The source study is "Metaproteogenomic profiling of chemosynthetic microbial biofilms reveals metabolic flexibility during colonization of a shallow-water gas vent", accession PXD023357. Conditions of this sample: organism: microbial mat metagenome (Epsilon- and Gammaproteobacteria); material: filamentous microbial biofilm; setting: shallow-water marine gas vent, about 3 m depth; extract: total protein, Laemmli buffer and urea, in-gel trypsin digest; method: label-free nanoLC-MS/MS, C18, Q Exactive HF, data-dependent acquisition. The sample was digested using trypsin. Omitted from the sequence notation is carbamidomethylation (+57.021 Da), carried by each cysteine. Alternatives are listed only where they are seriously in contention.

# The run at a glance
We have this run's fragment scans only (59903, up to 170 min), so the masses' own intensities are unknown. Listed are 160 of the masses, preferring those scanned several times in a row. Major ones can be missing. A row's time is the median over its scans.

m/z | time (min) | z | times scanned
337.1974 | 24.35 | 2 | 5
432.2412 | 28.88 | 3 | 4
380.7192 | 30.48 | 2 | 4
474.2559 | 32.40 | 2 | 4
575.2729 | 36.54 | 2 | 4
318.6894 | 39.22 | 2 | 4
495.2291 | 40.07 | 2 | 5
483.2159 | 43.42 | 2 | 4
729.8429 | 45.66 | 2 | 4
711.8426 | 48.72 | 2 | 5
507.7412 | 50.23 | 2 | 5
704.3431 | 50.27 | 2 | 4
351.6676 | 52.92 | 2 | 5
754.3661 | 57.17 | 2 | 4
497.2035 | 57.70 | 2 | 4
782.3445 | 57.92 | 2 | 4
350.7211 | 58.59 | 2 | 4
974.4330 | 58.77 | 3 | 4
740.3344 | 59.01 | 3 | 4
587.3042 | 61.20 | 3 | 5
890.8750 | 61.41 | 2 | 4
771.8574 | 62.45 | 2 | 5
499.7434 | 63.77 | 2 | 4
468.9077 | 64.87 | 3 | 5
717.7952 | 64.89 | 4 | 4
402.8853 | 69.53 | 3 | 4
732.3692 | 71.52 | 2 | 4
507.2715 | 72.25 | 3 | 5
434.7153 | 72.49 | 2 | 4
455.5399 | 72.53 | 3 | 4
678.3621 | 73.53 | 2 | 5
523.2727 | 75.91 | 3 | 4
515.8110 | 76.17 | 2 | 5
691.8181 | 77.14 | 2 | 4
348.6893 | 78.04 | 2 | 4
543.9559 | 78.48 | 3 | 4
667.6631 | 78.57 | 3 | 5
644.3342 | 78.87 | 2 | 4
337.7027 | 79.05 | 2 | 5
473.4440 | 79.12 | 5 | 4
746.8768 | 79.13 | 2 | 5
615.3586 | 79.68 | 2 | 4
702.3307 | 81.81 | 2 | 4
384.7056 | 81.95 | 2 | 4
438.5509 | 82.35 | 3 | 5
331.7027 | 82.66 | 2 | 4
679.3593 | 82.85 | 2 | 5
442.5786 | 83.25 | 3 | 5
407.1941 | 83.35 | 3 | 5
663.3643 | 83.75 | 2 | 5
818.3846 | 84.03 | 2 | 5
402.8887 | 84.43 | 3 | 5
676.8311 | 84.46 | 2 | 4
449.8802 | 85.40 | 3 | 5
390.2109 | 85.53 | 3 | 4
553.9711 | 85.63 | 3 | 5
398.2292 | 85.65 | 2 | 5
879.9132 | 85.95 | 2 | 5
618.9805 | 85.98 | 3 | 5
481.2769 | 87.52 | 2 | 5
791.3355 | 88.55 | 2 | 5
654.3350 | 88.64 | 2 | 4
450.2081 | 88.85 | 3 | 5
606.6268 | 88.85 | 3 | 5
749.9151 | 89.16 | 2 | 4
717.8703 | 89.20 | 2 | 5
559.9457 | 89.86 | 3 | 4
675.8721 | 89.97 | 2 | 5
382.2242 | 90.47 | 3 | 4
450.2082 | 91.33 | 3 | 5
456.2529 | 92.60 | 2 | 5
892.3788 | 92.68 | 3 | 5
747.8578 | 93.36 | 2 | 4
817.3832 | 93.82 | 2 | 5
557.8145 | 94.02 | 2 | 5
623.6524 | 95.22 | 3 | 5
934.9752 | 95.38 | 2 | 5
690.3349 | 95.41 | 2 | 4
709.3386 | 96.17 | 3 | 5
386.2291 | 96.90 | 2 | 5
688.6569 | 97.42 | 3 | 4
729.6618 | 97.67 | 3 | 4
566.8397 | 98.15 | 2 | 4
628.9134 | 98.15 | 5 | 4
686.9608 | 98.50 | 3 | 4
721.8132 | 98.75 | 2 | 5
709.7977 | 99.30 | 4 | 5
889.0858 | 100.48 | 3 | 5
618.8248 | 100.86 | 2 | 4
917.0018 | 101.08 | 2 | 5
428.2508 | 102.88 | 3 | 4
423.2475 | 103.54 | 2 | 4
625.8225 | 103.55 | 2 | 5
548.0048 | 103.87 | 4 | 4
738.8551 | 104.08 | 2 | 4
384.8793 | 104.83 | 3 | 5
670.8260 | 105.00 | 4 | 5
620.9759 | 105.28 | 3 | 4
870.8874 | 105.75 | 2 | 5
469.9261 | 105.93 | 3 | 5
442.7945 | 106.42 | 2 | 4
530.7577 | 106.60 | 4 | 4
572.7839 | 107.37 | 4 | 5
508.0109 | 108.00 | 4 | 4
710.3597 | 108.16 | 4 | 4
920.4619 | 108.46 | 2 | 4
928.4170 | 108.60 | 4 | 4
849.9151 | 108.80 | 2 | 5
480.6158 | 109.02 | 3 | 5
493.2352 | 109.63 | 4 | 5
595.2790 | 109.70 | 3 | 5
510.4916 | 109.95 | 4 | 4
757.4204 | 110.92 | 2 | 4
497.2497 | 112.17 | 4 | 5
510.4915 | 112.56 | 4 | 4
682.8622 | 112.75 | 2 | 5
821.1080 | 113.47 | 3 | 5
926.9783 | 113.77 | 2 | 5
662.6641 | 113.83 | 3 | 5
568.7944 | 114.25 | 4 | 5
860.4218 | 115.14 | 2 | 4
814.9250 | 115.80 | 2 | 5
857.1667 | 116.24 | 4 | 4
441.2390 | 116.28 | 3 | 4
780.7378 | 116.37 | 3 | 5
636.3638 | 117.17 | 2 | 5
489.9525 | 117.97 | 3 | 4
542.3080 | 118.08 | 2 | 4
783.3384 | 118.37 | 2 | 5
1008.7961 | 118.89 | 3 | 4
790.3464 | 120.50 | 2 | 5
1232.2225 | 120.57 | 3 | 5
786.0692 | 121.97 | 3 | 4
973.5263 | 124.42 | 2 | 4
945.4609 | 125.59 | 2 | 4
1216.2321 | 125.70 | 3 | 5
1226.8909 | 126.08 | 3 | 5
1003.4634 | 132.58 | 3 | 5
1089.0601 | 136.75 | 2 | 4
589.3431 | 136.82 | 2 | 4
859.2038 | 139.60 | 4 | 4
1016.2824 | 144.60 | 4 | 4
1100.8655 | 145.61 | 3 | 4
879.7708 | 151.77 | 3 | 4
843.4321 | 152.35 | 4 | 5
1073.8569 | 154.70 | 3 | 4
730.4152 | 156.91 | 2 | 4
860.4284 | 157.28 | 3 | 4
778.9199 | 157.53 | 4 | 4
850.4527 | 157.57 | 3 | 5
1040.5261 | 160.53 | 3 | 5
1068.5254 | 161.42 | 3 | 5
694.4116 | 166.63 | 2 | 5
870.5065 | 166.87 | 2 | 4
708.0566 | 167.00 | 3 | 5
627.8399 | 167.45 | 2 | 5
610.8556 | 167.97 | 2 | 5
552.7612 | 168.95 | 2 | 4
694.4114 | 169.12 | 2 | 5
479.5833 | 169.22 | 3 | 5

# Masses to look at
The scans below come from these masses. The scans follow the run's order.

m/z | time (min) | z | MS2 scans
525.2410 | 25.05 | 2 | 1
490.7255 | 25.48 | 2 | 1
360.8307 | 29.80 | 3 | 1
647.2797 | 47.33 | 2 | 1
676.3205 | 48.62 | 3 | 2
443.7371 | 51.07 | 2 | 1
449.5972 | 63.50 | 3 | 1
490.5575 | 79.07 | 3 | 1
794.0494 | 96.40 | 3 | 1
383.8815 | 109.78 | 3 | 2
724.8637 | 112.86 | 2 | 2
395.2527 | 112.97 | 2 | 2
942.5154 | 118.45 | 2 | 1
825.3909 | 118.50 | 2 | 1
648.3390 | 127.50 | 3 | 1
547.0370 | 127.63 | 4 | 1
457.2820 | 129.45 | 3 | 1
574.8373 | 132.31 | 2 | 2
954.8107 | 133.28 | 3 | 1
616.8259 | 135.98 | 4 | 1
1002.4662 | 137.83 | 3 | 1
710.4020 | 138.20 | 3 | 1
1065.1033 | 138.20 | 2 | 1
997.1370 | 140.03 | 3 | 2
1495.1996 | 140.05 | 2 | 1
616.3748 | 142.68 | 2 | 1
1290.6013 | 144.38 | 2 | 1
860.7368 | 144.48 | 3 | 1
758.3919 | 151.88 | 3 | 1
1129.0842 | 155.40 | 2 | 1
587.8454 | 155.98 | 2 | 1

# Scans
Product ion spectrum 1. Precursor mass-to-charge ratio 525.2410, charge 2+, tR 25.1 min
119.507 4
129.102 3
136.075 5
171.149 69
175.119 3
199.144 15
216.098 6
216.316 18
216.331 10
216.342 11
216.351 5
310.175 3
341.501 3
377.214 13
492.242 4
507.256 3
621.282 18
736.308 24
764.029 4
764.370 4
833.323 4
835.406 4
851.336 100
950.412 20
Interpretation: VVDDEDTTR [99%]
Matched peaks:
175.119: y1
377.214: y3
492.242: y4
621.282: y5
736.308: y6
851.336: y7
950.412: y8
199.144: b2
833.323: y7-H2O
171.149: a2

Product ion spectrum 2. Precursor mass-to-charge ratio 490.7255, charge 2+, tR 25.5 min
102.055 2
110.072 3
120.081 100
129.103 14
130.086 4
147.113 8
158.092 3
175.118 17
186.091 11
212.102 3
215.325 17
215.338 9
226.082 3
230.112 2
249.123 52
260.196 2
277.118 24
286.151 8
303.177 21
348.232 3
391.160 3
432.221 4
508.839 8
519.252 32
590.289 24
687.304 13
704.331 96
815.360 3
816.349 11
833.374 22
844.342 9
Interpretation: FENASEQR [99%]
Matched peaks:
175.118: y1
303.177: y2
432.221: y3
519.252: y4
590.289: y5
704.331: y6
833.374: y7
277.118: b2
391.160: b3
158.092: y1-NH3
286.151: y2-NH3
687.304: y6-NH3
815.360: y7-H2O
816.349: y7-NH3
249.123: a2
102.055: imm(E)
120.081: imm(F)

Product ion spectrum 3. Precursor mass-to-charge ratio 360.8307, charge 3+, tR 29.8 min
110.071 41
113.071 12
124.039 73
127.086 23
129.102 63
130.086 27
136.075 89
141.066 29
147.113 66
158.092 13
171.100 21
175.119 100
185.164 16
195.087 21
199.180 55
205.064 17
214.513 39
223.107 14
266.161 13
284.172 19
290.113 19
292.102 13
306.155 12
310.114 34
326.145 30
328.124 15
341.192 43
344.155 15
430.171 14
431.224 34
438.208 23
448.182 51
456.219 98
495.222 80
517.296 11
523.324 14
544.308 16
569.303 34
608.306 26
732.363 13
Interpretation: GM[+15.9949]GSYIDGHK [99%]
Matched peaks:
147.113: y1
284.172: y2
341.192: y3
171.100: y3^2+
456.219: y4
569.303: y5
732.363: y6
205.064: b2
129.102: y1-H2O
130.086: y1-NH3
266.161: y2-H2O
438.208: y4-H2O
141.066: b2-CH4SO
448.182: b5-CH4SO
310.114: DGH internal
110.071: imm(H)
136.075: imm(Y)

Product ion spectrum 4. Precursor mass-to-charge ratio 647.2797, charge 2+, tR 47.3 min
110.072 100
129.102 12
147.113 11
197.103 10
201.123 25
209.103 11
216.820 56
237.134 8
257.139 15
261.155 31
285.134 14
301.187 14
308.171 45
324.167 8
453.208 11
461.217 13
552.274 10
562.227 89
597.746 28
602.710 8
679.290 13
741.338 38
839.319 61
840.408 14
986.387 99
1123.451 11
Interpretation: VAHFCSMCGPK [99%]
Matched peaks:
147.113: y1
301.187: y3
461.217: y4
679.290: y6
839.319: y7
986.387: y8
1123.451: y9
562.227: y9^2+
597.746: y10^2+
308.171: b3
129.102: y1-H2O
209.103: AH internal
257.139: HF-CO internal
285.134: HF internal
110.072: imm(H)

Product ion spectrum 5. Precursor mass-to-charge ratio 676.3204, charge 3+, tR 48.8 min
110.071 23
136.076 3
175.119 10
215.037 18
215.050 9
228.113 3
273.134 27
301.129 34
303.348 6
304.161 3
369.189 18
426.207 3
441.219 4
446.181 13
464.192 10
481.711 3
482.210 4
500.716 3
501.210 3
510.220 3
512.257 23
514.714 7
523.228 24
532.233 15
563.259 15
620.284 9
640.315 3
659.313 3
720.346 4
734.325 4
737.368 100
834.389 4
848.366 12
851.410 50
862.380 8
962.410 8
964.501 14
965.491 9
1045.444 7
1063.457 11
Interpretation: HYYVGGGNNTLNPQAHER [99%]
Matched peaks:
175.119: y1
304.161: y2
441.219: y3
512.257: y4
640.315: y5
737.368: y6
369.189: y6^2+
851.410: y7
426.207: y7^2+
964.501: y8
301.129: b2
464.192: b3
563.259: b4
620.284: b5
734.325: b7
848.366: b8
962.410: b9
481.711: b9^2+
1063.457: b10
532.233: b10^2+
720.346: y6-NH3
834.389: y7-NH3
446.181: b3-H2O
1045.444: b10-H2O
523.228: b10-H2O^2+
273.134: a2
110.071: imm(H)
136.076: imm(Y)

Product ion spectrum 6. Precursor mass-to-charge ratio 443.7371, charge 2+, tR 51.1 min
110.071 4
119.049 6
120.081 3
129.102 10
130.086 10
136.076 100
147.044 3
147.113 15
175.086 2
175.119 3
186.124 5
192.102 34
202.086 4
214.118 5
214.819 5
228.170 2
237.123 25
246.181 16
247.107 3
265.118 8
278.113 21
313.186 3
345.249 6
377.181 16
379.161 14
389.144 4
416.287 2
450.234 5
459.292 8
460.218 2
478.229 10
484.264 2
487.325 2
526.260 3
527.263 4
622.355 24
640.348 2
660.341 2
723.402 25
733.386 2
Interpretation: YTYNVVK [99%]
Matched peaks:
147.113: y1
246.181: y2
345.249: y3
459.292: y4
622.355: y5
723.402: y6
265.118: b2
129.102: y1-H2O
130.086: y1-NH3
228.170: y2-H2O
247.107: b2-H2O
237.123: a2
186.124: NV-CO internal
214.118: NV internal
278.113: YN internal
313.186: NVV internal
377.181: YNV internal
379.161: TYN internal
478.229: TYNV internal
136.076: imm(Y)

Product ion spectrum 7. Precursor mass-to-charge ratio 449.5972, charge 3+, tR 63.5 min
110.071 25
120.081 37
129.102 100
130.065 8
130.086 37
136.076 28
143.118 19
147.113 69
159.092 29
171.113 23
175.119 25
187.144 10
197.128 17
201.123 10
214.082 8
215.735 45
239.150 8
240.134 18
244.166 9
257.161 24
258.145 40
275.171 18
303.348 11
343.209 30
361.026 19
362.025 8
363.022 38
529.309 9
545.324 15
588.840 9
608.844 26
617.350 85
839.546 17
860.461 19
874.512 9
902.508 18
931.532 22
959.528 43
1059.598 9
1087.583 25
Interpretation: LGSSYVRPLVQK [99%]
Matched peaks:
147.113: y1
275.171: y2
244.166: y4^2+
839.546: y7
545.324: y9^2+
588.840: y10^2+
617.350: y11^2+
171.113: b2
258.145: b3
860.461: b8
129.102: y1-H2O
130.086: y1-NH3
257.161: y2-H2O
608.844: y11-NH3^2+
240.134: b3-H2O
143.118: a2
136.076: imm(Y)

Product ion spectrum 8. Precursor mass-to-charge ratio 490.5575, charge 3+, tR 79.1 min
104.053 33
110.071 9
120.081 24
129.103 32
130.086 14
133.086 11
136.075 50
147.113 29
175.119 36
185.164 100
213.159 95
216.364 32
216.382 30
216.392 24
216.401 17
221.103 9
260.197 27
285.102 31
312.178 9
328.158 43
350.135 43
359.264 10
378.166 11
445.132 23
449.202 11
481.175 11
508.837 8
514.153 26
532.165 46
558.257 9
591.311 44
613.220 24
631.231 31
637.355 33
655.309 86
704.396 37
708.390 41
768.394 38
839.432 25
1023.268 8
Interpretation: M[+15.9949]HCSVMAYDVIK [99%]
Matched peaks:
147.113: y1
260.197: y2
359.264: y3
637.355: y5
708.390: y6
839.432: y7
285.102: b2
445.132: b3
532.165: b4
631.231: b5
129.103: y1-H2O
130.086: y1-NH3
221.103: b2-CH4SO
514.153: b4-H2O
613.220: b5-H2O
350.135: AYD internal
378.166: YDV internal
449.202: AYDV internal
481.175: MAYD internal
104.053: imm(M)
110.071: imm(H)
136.075: imm(Y)

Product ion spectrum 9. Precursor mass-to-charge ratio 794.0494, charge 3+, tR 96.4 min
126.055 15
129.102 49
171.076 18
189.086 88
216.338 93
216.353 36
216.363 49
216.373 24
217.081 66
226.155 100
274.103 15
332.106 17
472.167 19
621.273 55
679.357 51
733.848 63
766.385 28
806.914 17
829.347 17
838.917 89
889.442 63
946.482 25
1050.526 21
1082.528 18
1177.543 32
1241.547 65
Interpretation: SEDGTLTPLPKPSIDTGM[+15.9949]GYER [90%]
Matched peaks:
829.347: y7
1241.547: y11
621.273: y11^2+
733.848: y13^2+
838.917: y15^2+
889.442: y16^2+
1082.528: y20^2+
217.081: b2
332.106: b3
1177.543: y11-CH4SO
806.914: y15-CH4SO^2+
1050.526: y20-CH4SO^2+
472.167: b5-H2O
189.086: a2
226.155: PK internal
274.103: DGT internal

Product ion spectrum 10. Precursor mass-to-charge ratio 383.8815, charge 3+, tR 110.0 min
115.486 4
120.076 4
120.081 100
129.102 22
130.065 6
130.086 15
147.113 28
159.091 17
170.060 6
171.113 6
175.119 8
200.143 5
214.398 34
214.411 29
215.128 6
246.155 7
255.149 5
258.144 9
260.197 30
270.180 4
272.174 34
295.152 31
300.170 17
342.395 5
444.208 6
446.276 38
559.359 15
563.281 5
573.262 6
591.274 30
Interpretation: KEEGFLWLK [99%]
Matched peaks:
147.113: y1
260.197: y2
446.276: y3
559.359: y4
258.144: b2
444.208: b4
591.274: b5
129.102: y1-H2O
130.086: y1-NH3
215.128: y3-NH3^2+
573.262: b5-H2O
563.281: a5
272.174: LW-CO internal
300.170: LW internal
120.081: imm(F)
159.091: imm(W)

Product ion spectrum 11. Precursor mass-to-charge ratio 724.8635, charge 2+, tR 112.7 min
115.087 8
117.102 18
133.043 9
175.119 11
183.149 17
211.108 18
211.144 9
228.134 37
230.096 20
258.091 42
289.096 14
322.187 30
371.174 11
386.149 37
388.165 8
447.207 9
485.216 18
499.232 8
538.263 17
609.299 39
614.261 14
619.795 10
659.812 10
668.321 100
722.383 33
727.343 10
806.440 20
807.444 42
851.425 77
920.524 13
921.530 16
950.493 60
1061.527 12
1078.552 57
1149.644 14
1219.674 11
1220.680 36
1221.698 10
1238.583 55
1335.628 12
Interpretation: IPCQVEIASEFR [99%]
Matched peaks:
175.119: y1
322.187: y2
538.263: y4
609.299: y5
722.383: y6
851.425: y7
950.493: y8
1078.552: y9
1238.583: y10
619.795: y10^2+
1335.628: y11
668.321: y11^2+
211.144: b2
371.174: b3
499.232: b4
727.343: b6
1061.527: y9-NH3
659.812: y11-NH3^2+
183.149: a2
228.134: QV internal
230.096: PC-CO internal
258.091: PC internal
289.096: CQ internal
386.149: PCQ internal
388.165: CQV internal
485.216: PCQV internal
614.261: PCQVE internal
133.043: imm(C(cam))

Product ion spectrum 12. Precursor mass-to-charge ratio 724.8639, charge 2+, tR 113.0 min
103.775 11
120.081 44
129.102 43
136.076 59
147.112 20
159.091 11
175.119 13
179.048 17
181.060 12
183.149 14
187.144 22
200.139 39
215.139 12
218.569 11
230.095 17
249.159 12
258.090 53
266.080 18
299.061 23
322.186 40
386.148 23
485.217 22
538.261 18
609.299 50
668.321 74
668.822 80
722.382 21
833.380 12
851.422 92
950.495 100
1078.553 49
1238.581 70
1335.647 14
Same precursor as scan 11 and at about the same time. Shared peaks include scan 11's y4, y5, y6, y7, y8, y9, y10 and y11^2+.
Interpretation: IPCQVEIASEFR [99%]
Matched peaks:
175.119: y1
322.186: y2
538.261: y4
609.299: y5
722.382: y6
851.422: y7
950.495: y8
1078.553: y9
1238.581: y10
668.321: y11^2+
183.149: a2
230.095: PC-CO internal
258.090: PC internal
386.148: PCQ internal
485.217: PCQV internal
120.081: imm(F)
668.822: y11^2+ isotope

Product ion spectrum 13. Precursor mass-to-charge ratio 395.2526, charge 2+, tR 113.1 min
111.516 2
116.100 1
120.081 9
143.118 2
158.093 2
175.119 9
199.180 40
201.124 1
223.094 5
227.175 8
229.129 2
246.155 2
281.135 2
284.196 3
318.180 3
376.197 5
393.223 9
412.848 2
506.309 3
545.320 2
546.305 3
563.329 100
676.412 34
Interpretation: ILGIFAR [95%]
Matched peaks:
175.119: y1
246.155: y2
393.223: y3
506.309: y4
563.329: y5
676.412: y6
227.175: b2
284.196: b3
158.093: y1-NH3
229.129: y2-NH3
376.197: y3-NH3
546.305: y5-NH3
199.180: a2
318.180: GIF internal
120.081: imm(F)

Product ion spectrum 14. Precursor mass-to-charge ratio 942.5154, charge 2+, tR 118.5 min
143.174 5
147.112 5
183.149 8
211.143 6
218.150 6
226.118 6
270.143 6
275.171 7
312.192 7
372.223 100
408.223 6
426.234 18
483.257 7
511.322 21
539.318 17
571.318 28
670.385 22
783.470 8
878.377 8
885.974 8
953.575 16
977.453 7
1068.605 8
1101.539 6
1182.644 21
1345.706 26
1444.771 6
Interpretation: no reliable match

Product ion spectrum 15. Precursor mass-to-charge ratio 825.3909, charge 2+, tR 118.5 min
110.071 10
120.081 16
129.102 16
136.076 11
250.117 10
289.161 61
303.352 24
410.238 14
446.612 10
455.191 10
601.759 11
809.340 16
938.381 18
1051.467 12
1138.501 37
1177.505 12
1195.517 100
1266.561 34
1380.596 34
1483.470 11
Interpretation: IGVNAGSLEEEFDNR [99%]
Matched peaks:
289.161: y2
809.340: y6
938.381: y7
1051.467: y8
1138.501: y9
1195.517: y10
1266.561: y11
1380.596: y12
1177.505: y10-H2O
120.081: imm(F)

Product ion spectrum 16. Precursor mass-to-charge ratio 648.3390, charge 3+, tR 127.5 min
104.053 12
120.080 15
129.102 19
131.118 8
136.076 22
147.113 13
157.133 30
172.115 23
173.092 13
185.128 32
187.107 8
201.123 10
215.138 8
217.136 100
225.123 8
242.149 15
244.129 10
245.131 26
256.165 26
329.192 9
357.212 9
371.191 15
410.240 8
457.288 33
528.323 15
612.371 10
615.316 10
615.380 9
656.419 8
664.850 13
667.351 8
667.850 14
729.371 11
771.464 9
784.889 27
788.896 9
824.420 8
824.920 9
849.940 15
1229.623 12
Interpretation: MILQEVSFNHELQNLK [90%]
Matched peaks:
147.113: y1
615.380: y5
1229.623: y10
664.850: y11^2+
729.371: y12^2+
849.940: y14^2+
245.131: b2
615.316: b5
129.102: y1-H2O
357.212: y3-NH3
784.889: y13-NH3^2+
217.136: a2
187.107: VS internal
242.149: LQ internal
371.191: LQE internal
104.053: imm(M)
120.080: imm(F)

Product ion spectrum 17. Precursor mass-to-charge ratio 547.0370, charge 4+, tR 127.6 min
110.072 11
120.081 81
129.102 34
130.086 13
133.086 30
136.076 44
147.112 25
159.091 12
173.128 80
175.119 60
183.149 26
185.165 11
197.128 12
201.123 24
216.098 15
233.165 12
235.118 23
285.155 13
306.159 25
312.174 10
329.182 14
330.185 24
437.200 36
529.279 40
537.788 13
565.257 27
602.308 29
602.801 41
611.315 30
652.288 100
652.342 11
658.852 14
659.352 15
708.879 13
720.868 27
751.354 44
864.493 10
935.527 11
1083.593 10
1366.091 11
Interpretation: QGVNISDKHIEIVVSQMMR picked at isotope +1 [99%]
Matched peaks:
175.119: y1
306.159: y2
437.200: y3
565.257: y4
652.288: y5
751.354: y6
529.279: y13^3+
285.155: b3
611.315: b11^2+
537.788: b10-H2O^2+
602.308: b11-H2O^2+
602.801: b11-NH3^2+
658.852: b12-H2O^2+
708.879: b13-NH3^2+
173.128: IS-CO internal
201.123: IS internal
216.098: SQ internal
110.072: imm(H)
659.352: b12-H2O^2+ isotope

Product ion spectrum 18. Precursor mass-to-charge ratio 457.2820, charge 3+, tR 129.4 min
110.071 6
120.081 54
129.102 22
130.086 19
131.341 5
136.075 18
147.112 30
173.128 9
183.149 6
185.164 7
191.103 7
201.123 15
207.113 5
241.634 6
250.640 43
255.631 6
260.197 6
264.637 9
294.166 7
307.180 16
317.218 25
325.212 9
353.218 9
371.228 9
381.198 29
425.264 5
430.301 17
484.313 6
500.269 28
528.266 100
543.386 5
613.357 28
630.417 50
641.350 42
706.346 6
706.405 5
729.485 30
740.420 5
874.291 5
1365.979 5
Interpretation: RHSFIVSLLGIK [99%]
Matched peaks:
147.112: y1
260.197: y2
317.218: y3
430.301: y4
543.386: y5
630.417: y6
729.485: y7
294.166: b2
381.198: b3
191.103: b3^2+
528.266: b4
264.637: b4^2+
641.350: b5
740.420: b6
129.102: y1-H2O
130.086: y1-NH3
255.631: b4-H2O^2+
500.269: a4
613.357: a5
173.128: SL-CO internal
201.123: SL internal
371.228: SLLG internal
110.071: imm(H)
120.081: imm(F)

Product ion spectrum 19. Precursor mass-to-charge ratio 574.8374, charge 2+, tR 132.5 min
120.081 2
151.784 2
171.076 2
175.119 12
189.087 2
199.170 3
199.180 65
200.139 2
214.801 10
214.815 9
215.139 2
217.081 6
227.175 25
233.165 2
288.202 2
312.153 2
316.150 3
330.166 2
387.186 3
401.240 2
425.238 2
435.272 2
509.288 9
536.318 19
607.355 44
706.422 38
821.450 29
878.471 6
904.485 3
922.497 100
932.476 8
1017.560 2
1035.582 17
Interpretation: ILTDVATFLR [99%]
Matched peaks:
175.119: y1
288.202: y2
435.272: y3
536.318: y4
607.355: y5
706.422: y6
821.450: y7
922.497: y8
1035.582: y9
227.175: b2
904.485: y8-H2O
509.288: y9-H2O^2+
425.238: b4-H2O
199.180: a2
189.087: TD-CO internal
215.139: LT internal
217.081: TD internal
312.153: LTD-H2O internal
316.150: TDV internal
330.166: LTD internal
387.186: TDVA internal
120.081: imm(F)

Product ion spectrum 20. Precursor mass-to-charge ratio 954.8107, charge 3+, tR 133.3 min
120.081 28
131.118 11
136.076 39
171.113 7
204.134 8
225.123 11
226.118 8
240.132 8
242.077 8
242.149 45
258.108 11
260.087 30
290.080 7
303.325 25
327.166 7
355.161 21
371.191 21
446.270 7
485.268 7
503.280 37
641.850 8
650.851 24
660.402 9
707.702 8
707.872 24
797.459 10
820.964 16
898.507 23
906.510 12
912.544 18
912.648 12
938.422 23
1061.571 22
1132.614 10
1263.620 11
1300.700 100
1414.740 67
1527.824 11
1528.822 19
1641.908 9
Interpretation: LQECYGDADGIIINPAAYTHTSIAIR [90%]
Matched peaks:
660.402: y6
797.459: y7
898.507: y8
1061.571: y9
1132.614: y10
1300.700: y12
650.851: y12^2+
1414.740: y13
707.872: y13^2+
1527.824: y14
820.964: y15^2+
242.149: b2
371.191: b3
641.850: y12-H2O^2+
225.123: b2-NH3
171.113: GI internal
240.132: PAA internal
258.108: QE internal
290.080: EC internal
136.076: imm(Y)
1528.822: y14 isotope

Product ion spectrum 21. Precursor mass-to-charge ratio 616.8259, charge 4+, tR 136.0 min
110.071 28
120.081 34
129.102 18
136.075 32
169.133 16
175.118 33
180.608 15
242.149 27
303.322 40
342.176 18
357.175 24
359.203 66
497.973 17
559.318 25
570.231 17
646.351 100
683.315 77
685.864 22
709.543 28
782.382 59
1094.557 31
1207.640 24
Interpretation: M[+15.9949]GHIDLVAPVAHIWYVSSLPSR [90%]
Matched peaks:
175.118: y1
359.203: y3
559.318: y5
646.351: y6
1094.557: y9
1207.640: y10
570.231: b5
683.315: b6
782.382: b7
685.864: b13^2+
342.176: y3-NH3
110.071: imm(H)
136.075: imm(Y)

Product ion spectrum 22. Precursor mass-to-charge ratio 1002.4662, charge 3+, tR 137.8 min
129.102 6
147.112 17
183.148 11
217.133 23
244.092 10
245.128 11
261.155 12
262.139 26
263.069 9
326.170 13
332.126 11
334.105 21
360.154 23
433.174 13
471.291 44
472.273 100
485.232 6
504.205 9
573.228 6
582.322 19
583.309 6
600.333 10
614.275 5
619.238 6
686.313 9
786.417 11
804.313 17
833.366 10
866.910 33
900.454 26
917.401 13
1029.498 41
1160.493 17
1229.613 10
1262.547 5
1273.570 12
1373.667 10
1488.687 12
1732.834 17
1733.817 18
Interpretation: M[+15.9949]DAVDAGQIEGGLPFDGSSIENWQPIN[+0.9840]K [90%]; M[+15.9949]DAVDAGQIEGGLPFDGSSIENWQ[+0.9840]PINK [5%]
Localization is not certain.
Matched peaks for the leading candidate:
147.112: y1
262.139: y2
472.273: y4
600.333: y5
786.417: y6
900.454: y7
1029.498: y8
1229.613: y10
1373.667: y12
1488.687: y13
866.910: y15^2+
263.069: b2
334.105: b3
433.174: b4
619.238: b6
804.313: b8
917.401: b9
1160.493: b12
1273.570: b13
129.102: y1-H2O
583.309: y5-NH3
217.133: PF-CO internal
244.092: EN internal
245.128: PF internal
326.170: PIN[+0.9840] internal
360.154: PFD internal
504.205: PFDGS internal

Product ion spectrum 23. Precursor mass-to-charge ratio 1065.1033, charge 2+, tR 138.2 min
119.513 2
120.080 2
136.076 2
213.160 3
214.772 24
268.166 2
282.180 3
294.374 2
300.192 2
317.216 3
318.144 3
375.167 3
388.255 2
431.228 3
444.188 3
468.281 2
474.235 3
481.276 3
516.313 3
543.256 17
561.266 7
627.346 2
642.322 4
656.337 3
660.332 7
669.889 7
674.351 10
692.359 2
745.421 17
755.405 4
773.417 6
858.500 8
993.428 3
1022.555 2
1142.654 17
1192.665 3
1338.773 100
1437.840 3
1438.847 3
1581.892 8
Interpretation: VLSFTGSVPVGNIITQQAGIK [99%]
Matched peaks:
317.216: y3
388.255: y4
516.313: y5
745.421: y7
858.500: y8
1142.654: y11
1338.773: y13
669.889: y13^2+
1437.840: y14
1581.892: y16
213.160: b2
300.192: b3
692.359: b7
627.346: y6-NH3
282.180: b3-H2O
674.351: b7-H2O
773.417: b8-H2O
481.276: PVGNI internal
120.080: imm(F)
1438.847: y14 isotope

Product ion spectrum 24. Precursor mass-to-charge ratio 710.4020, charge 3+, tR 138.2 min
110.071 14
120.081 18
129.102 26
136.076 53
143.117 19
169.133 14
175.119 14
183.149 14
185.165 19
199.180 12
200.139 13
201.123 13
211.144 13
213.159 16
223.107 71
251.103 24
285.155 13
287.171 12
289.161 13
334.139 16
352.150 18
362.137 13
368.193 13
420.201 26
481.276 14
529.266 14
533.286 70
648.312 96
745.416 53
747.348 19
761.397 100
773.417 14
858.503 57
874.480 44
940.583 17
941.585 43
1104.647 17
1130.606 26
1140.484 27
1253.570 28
Same neutral mass as scan 23, at another charge and at about the same time. Recurring here: that scan's b2, y7 and y8.
Interpretation: VLSFTGSVPVGNIITQQAGIK [60%]; something else [40%]
Matched peaks:
745.416: y7
858.503: y8
213.159: b2
129.102: y1-H2O
773.417: b8-H2O
185.165: a2
120.081: imm(F)
Looks chimeric with: SYTMEVGKDELILDLMNR, 3+, precursor 709.69. Ions: y1 175.119, b2 251.103, y2 289.161, b3 352.150, y3 420.201, y4 533.286, y5 648.312, y6 761.397, y7 874.480, b10 1140.484, b11 1253.570

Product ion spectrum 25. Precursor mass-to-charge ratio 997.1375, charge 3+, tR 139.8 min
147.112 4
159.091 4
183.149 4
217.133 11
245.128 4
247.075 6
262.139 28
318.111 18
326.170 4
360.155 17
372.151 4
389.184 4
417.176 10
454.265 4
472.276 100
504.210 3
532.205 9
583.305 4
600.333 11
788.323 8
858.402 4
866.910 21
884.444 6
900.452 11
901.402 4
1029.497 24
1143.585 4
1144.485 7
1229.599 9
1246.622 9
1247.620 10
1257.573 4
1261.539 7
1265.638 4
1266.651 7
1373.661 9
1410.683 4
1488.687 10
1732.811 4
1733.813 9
Against scan 22, this peptide measures about 15.99 Da lighter. Shared peaks include scan 22's y4, y5, y7, y8, y10, y12, y13 and y15^2+. Moved by the same mass: scan 22's b3 to 318.111, b4 to 417.176, b8 to 788.323, b9 to 901.402, b12 to 1144.485.
Interpretation: MDAVDAGQIEGGLPFDGSSIENWQPIN[+0.9840]K [99%]
Matched peaks:
147.112: y1
262.139: y2
472.276: y4
600.333: y5
900.452: y7
1029.497: y8
1229.599: y10
1373.661: y12
1488.687: y13
1732.811: y15
866.910: y15^2+
247.075: b2
318.111: b3
417.176: b4
532.205: b5
788.323: b8
901.402: b9
1144.485: b12
1257.573: b13
454.265: y4-H2O
583.305: y5-NH3
858.402: y15-NH3^2+
389.184: a4
504.210: a5
217.133: PF-CO internal
245.128: PF internal
326.170: PIN[+0.9840] internal
360.155: PFD internal
372.151: DAGQ internal
159.091: imm(W)

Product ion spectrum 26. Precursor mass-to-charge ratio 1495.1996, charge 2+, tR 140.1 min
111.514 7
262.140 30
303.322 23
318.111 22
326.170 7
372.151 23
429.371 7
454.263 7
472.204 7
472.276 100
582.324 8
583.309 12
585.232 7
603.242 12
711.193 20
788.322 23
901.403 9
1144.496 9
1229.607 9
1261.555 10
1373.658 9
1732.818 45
Same neutral mass as scan 25, in a different charge state and at about the same time. Recurring here: that scan's b8, b9, b12, y2, y4, y10, y12 and y15.
Interpretation: MDAVDAGQIEGGLPFDGSSIENWQPIN[+0.9840]K [90%]
Matched peaks:
262.140: y2
472.276: y4
1229.607: y10
1373.658: y12
1732.818: y15
318.111: b3
603.242: b6
788.322: b8
901.403: b9
1144.496: b12
454.263: y4-H2O
583.309: y5-NH3
585.232: b6-H2O
326.170: PIN[+0.9840] internal
372.151: DAGQ internal

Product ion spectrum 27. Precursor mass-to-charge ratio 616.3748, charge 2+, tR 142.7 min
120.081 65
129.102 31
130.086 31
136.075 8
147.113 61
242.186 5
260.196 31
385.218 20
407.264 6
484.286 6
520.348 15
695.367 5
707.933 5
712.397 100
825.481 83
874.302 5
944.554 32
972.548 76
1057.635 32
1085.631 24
Interpretation: RLDVIDLFLK [99%]
Matched peaks:
147.113: y1
260.196: y2
407.264: y3
520.348: y4
385.218: b3
484.286: b4
712.397: b6
825.481: b7
972.548: b8
1085.631: b9
129.102: y1-H2O
130.086: y1-NH3
242.186: y2-H2O
1057.635: y9-H2O
695.367: b6-NH3
944.554: a8
120.081: imm(F)

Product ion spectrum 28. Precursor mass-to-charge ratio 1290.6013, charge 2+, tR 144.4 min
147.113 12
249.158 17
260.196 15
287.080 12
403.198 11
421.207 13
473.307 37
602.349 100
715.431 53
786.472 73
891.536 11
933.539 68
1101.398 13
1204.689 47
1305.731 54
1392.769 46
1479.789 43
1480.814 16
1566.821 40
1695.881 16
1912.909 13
Interpretation: YLGSCSGCESSSTGTLFAIENVLK [99%]
Matched peaks:
147.113: y1
260.196: y2
473.307: y4
602.349: y5
715.431: y6
786.472: y7
933.539: y8
1204.689: y11
1305.731: y12
1392.769: y13
1479.789: y14
1566.821: y15
1695.881: y16
1912.909: y18
421.207: b4
1101.398: b10
403.198: b4-H2O
249.158: a2

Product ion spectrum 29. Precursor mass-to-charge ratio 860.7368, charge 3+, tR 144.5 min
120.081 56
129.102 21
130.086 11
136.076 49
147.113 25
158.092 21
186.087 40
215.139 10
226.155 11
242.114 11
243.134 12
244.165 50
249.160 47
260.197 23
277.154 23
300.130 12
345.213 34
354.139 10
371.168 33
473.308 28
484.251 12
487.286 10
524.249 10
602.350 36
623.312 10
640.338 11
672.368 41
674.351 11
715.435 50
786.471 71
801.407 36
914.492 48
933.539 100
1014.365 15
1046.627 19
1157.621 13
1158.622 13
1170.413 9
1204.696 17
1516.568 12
Same neutral mass as scan 28, in a different charge state and at about the same time. The peaks in common include that scan's y1, y2, y4, y5, y6, y7, y8 and y11.
Interpretation: YLGSCSGCESSSTGTLFAIENVLK [90%]
Matched peaks:
147.113: y1
260.197: y2
473.308: y4
602.350: y5
715.435: y6
786.471: y7
933.539: y8
1046.627: y9
1204.696: y11
277.154: b2
1014.365: b9
129.102: y1-H2O
130.086: y1-NH3
1170.413: b11-H2O
1516.568: b15-H2O
249.160: a2
215.139: TL internal
243.134: IE internal
120.081: imm(F)
136.076: imm(Y)

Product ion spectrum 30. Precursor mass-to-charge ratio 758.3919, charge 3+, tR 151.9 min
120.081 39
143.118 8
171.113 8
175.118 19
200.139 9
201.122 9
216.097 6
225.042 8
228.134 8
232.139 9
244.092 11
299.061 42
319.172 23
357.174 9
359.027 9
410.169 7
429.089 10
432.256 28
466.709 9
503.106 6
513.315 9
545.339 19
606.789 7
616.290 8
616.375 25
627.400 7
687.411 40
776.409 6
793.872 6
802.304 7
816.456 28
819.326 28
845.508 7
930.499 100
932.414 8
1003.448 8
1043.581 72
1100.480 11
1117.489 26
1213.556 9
Interpretation: QTAGM[+15.9949]AGADLANIINEAALLSGR [99%]
Matched peaks:
175.118: y1
232.139: y2
319.172: y3
432.256: y4
545.339: y5
616.375: y6
687.411: y7
816.456: y8
930.499: y9
1043.581: y10
819.326: b9
932.414: b10
1003.448: b11
1117.489: b12
802.304: b9-NH3
1213.556: b13-NH3
200.139: NI-CO internal
201.122: LS internal
216.097: NE-CO internal
228.134: NI internal
244.092: NE internal
357.174: INE internal

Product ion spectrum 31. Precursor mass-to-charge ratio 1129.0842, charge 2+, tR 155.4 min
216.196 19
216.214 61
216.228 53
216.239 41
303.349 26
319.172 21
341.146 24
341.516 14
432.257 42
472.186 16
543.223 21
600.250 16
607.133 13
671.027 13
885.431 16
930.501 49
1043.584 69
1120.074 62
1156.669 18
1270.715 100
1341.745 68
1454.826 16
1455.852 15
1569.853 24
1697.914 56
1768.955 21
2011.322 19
Against scan 30, the neutral mass is about 16.00 Da lighter. Shared peaks include that scan's y3, y4, y9 and y10.
Interpretation: QTAGMAGADLANIINEAALLSGR [99%]
Matched peaks:
319.172: y3
432.257: y4
930.501: y9
1043.584: y10
1156.669: y11
1270.715: y12
1341.745: y13
1454.826: y14
1569.853: y15
1697.914: y17
1768.955: y18
341.146: b4-NH3
472.186: b5-NH3
543.223: b6-NH3
600.250: b7-NH3
1120.074: parent-H2O^2+

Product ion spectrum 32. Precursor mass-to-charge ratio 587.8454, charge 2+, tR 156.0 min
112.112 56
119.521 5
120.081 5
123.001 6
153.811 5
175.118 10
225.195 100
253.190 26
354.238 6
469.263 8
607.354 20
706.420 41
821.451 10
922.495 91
Against scan 19, the neutral mass is about 26.02 Da heavier. The peaks in common include that scan's y1, y5, y6, y7 and y8. Shifted by that mass: scan 19's b2 to 253.190.
Interpretation: [+26.0157]-ILTDVATFLR [80%]; something else [20%]
Matched peaks:
175.118: y1
607.354: y5
706.420: y6
821.451: y7
922.495: y8
253.190: b2
354.238: b3
469.263: b4
112.112: a1
225.195: a2
120.081: imm(F)

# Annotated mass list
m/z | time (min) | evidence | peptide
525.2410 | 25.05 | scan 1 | VVDDEDTTR
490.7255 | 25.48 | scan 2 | FENASEQR
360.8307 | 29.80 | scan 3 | GM[+15.9949]GSYIDGHK
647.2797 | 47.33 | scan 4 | VAHFCSMCGPK
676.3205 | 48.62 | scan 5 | HYYVGGGNNTLNPQAHER
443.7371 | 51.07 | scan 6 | YTYNVVK
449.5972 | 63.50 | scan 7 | LGSSYVRPLVQK
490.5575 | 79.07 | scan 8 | M[+15.9949]HCSVMAYDVIK
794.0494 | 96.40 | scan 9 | SEDGTLTPLPKPSIDTGM[+15.9949]GYER
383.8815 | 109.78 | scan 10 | KEEGFLWLK
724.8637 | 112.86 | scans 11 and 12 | IPCQVEIASEFR
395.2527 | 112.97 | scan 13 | ILGIFAR
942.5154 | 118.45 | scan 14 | unassigned
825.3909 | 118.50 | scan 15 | IGVNAGSLEEEFDNR
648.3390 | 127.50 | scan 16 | MILQEVSFNHELQNLK
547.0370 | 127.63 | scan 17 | QGVNISDKHIEIVVSQMMR picked at isotope +1
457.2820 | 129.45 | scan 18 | RHSFIVSLLGIK
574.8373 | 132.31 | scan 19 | ILTDVATFLR
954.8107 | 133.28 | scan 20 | LQECYGDADGIIINPAAYTHTSIAIR
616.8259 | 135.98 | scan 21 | M[+15.9949]GHIDLVAPVAHIWYVSSLPSR
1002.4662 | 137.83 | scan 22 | M[+15.9949]DAVDAGQIEGGLPFDGSSIENWQPIN[+0.9840]K (site uncertain)
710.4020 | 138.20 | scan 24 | VLSFTGSVPVGNIITQQAGIK (uncertain)
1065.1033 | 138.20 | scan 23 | VLSFTGSVPVGNIITQQAGIK
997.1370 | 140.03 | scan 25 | MDAVDAGQIEGGLPFDGSSIENWQPIN[+0.9840]K
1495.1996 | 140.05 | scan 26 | MDAVDAGQIEGGLPFDGSSIENWQPIN[+0.9840]K
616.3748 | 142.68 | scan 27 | RLDVIDLFLK
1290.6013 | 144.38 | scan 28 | YLGSCSGCESSSTGTLFAIENVLK
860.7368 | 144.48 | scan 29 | YLGSCSGCESSSTGTLFAIENVLK
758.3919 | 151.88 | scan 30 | QTAGM[+15.9949]AGADLANIINEAALLSGR
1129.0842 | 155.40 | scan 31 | QTAGMAGADLANIINEAALLSGR
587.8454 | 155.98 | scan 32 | [+26.0157]-ILTDVATFLR (uncertain)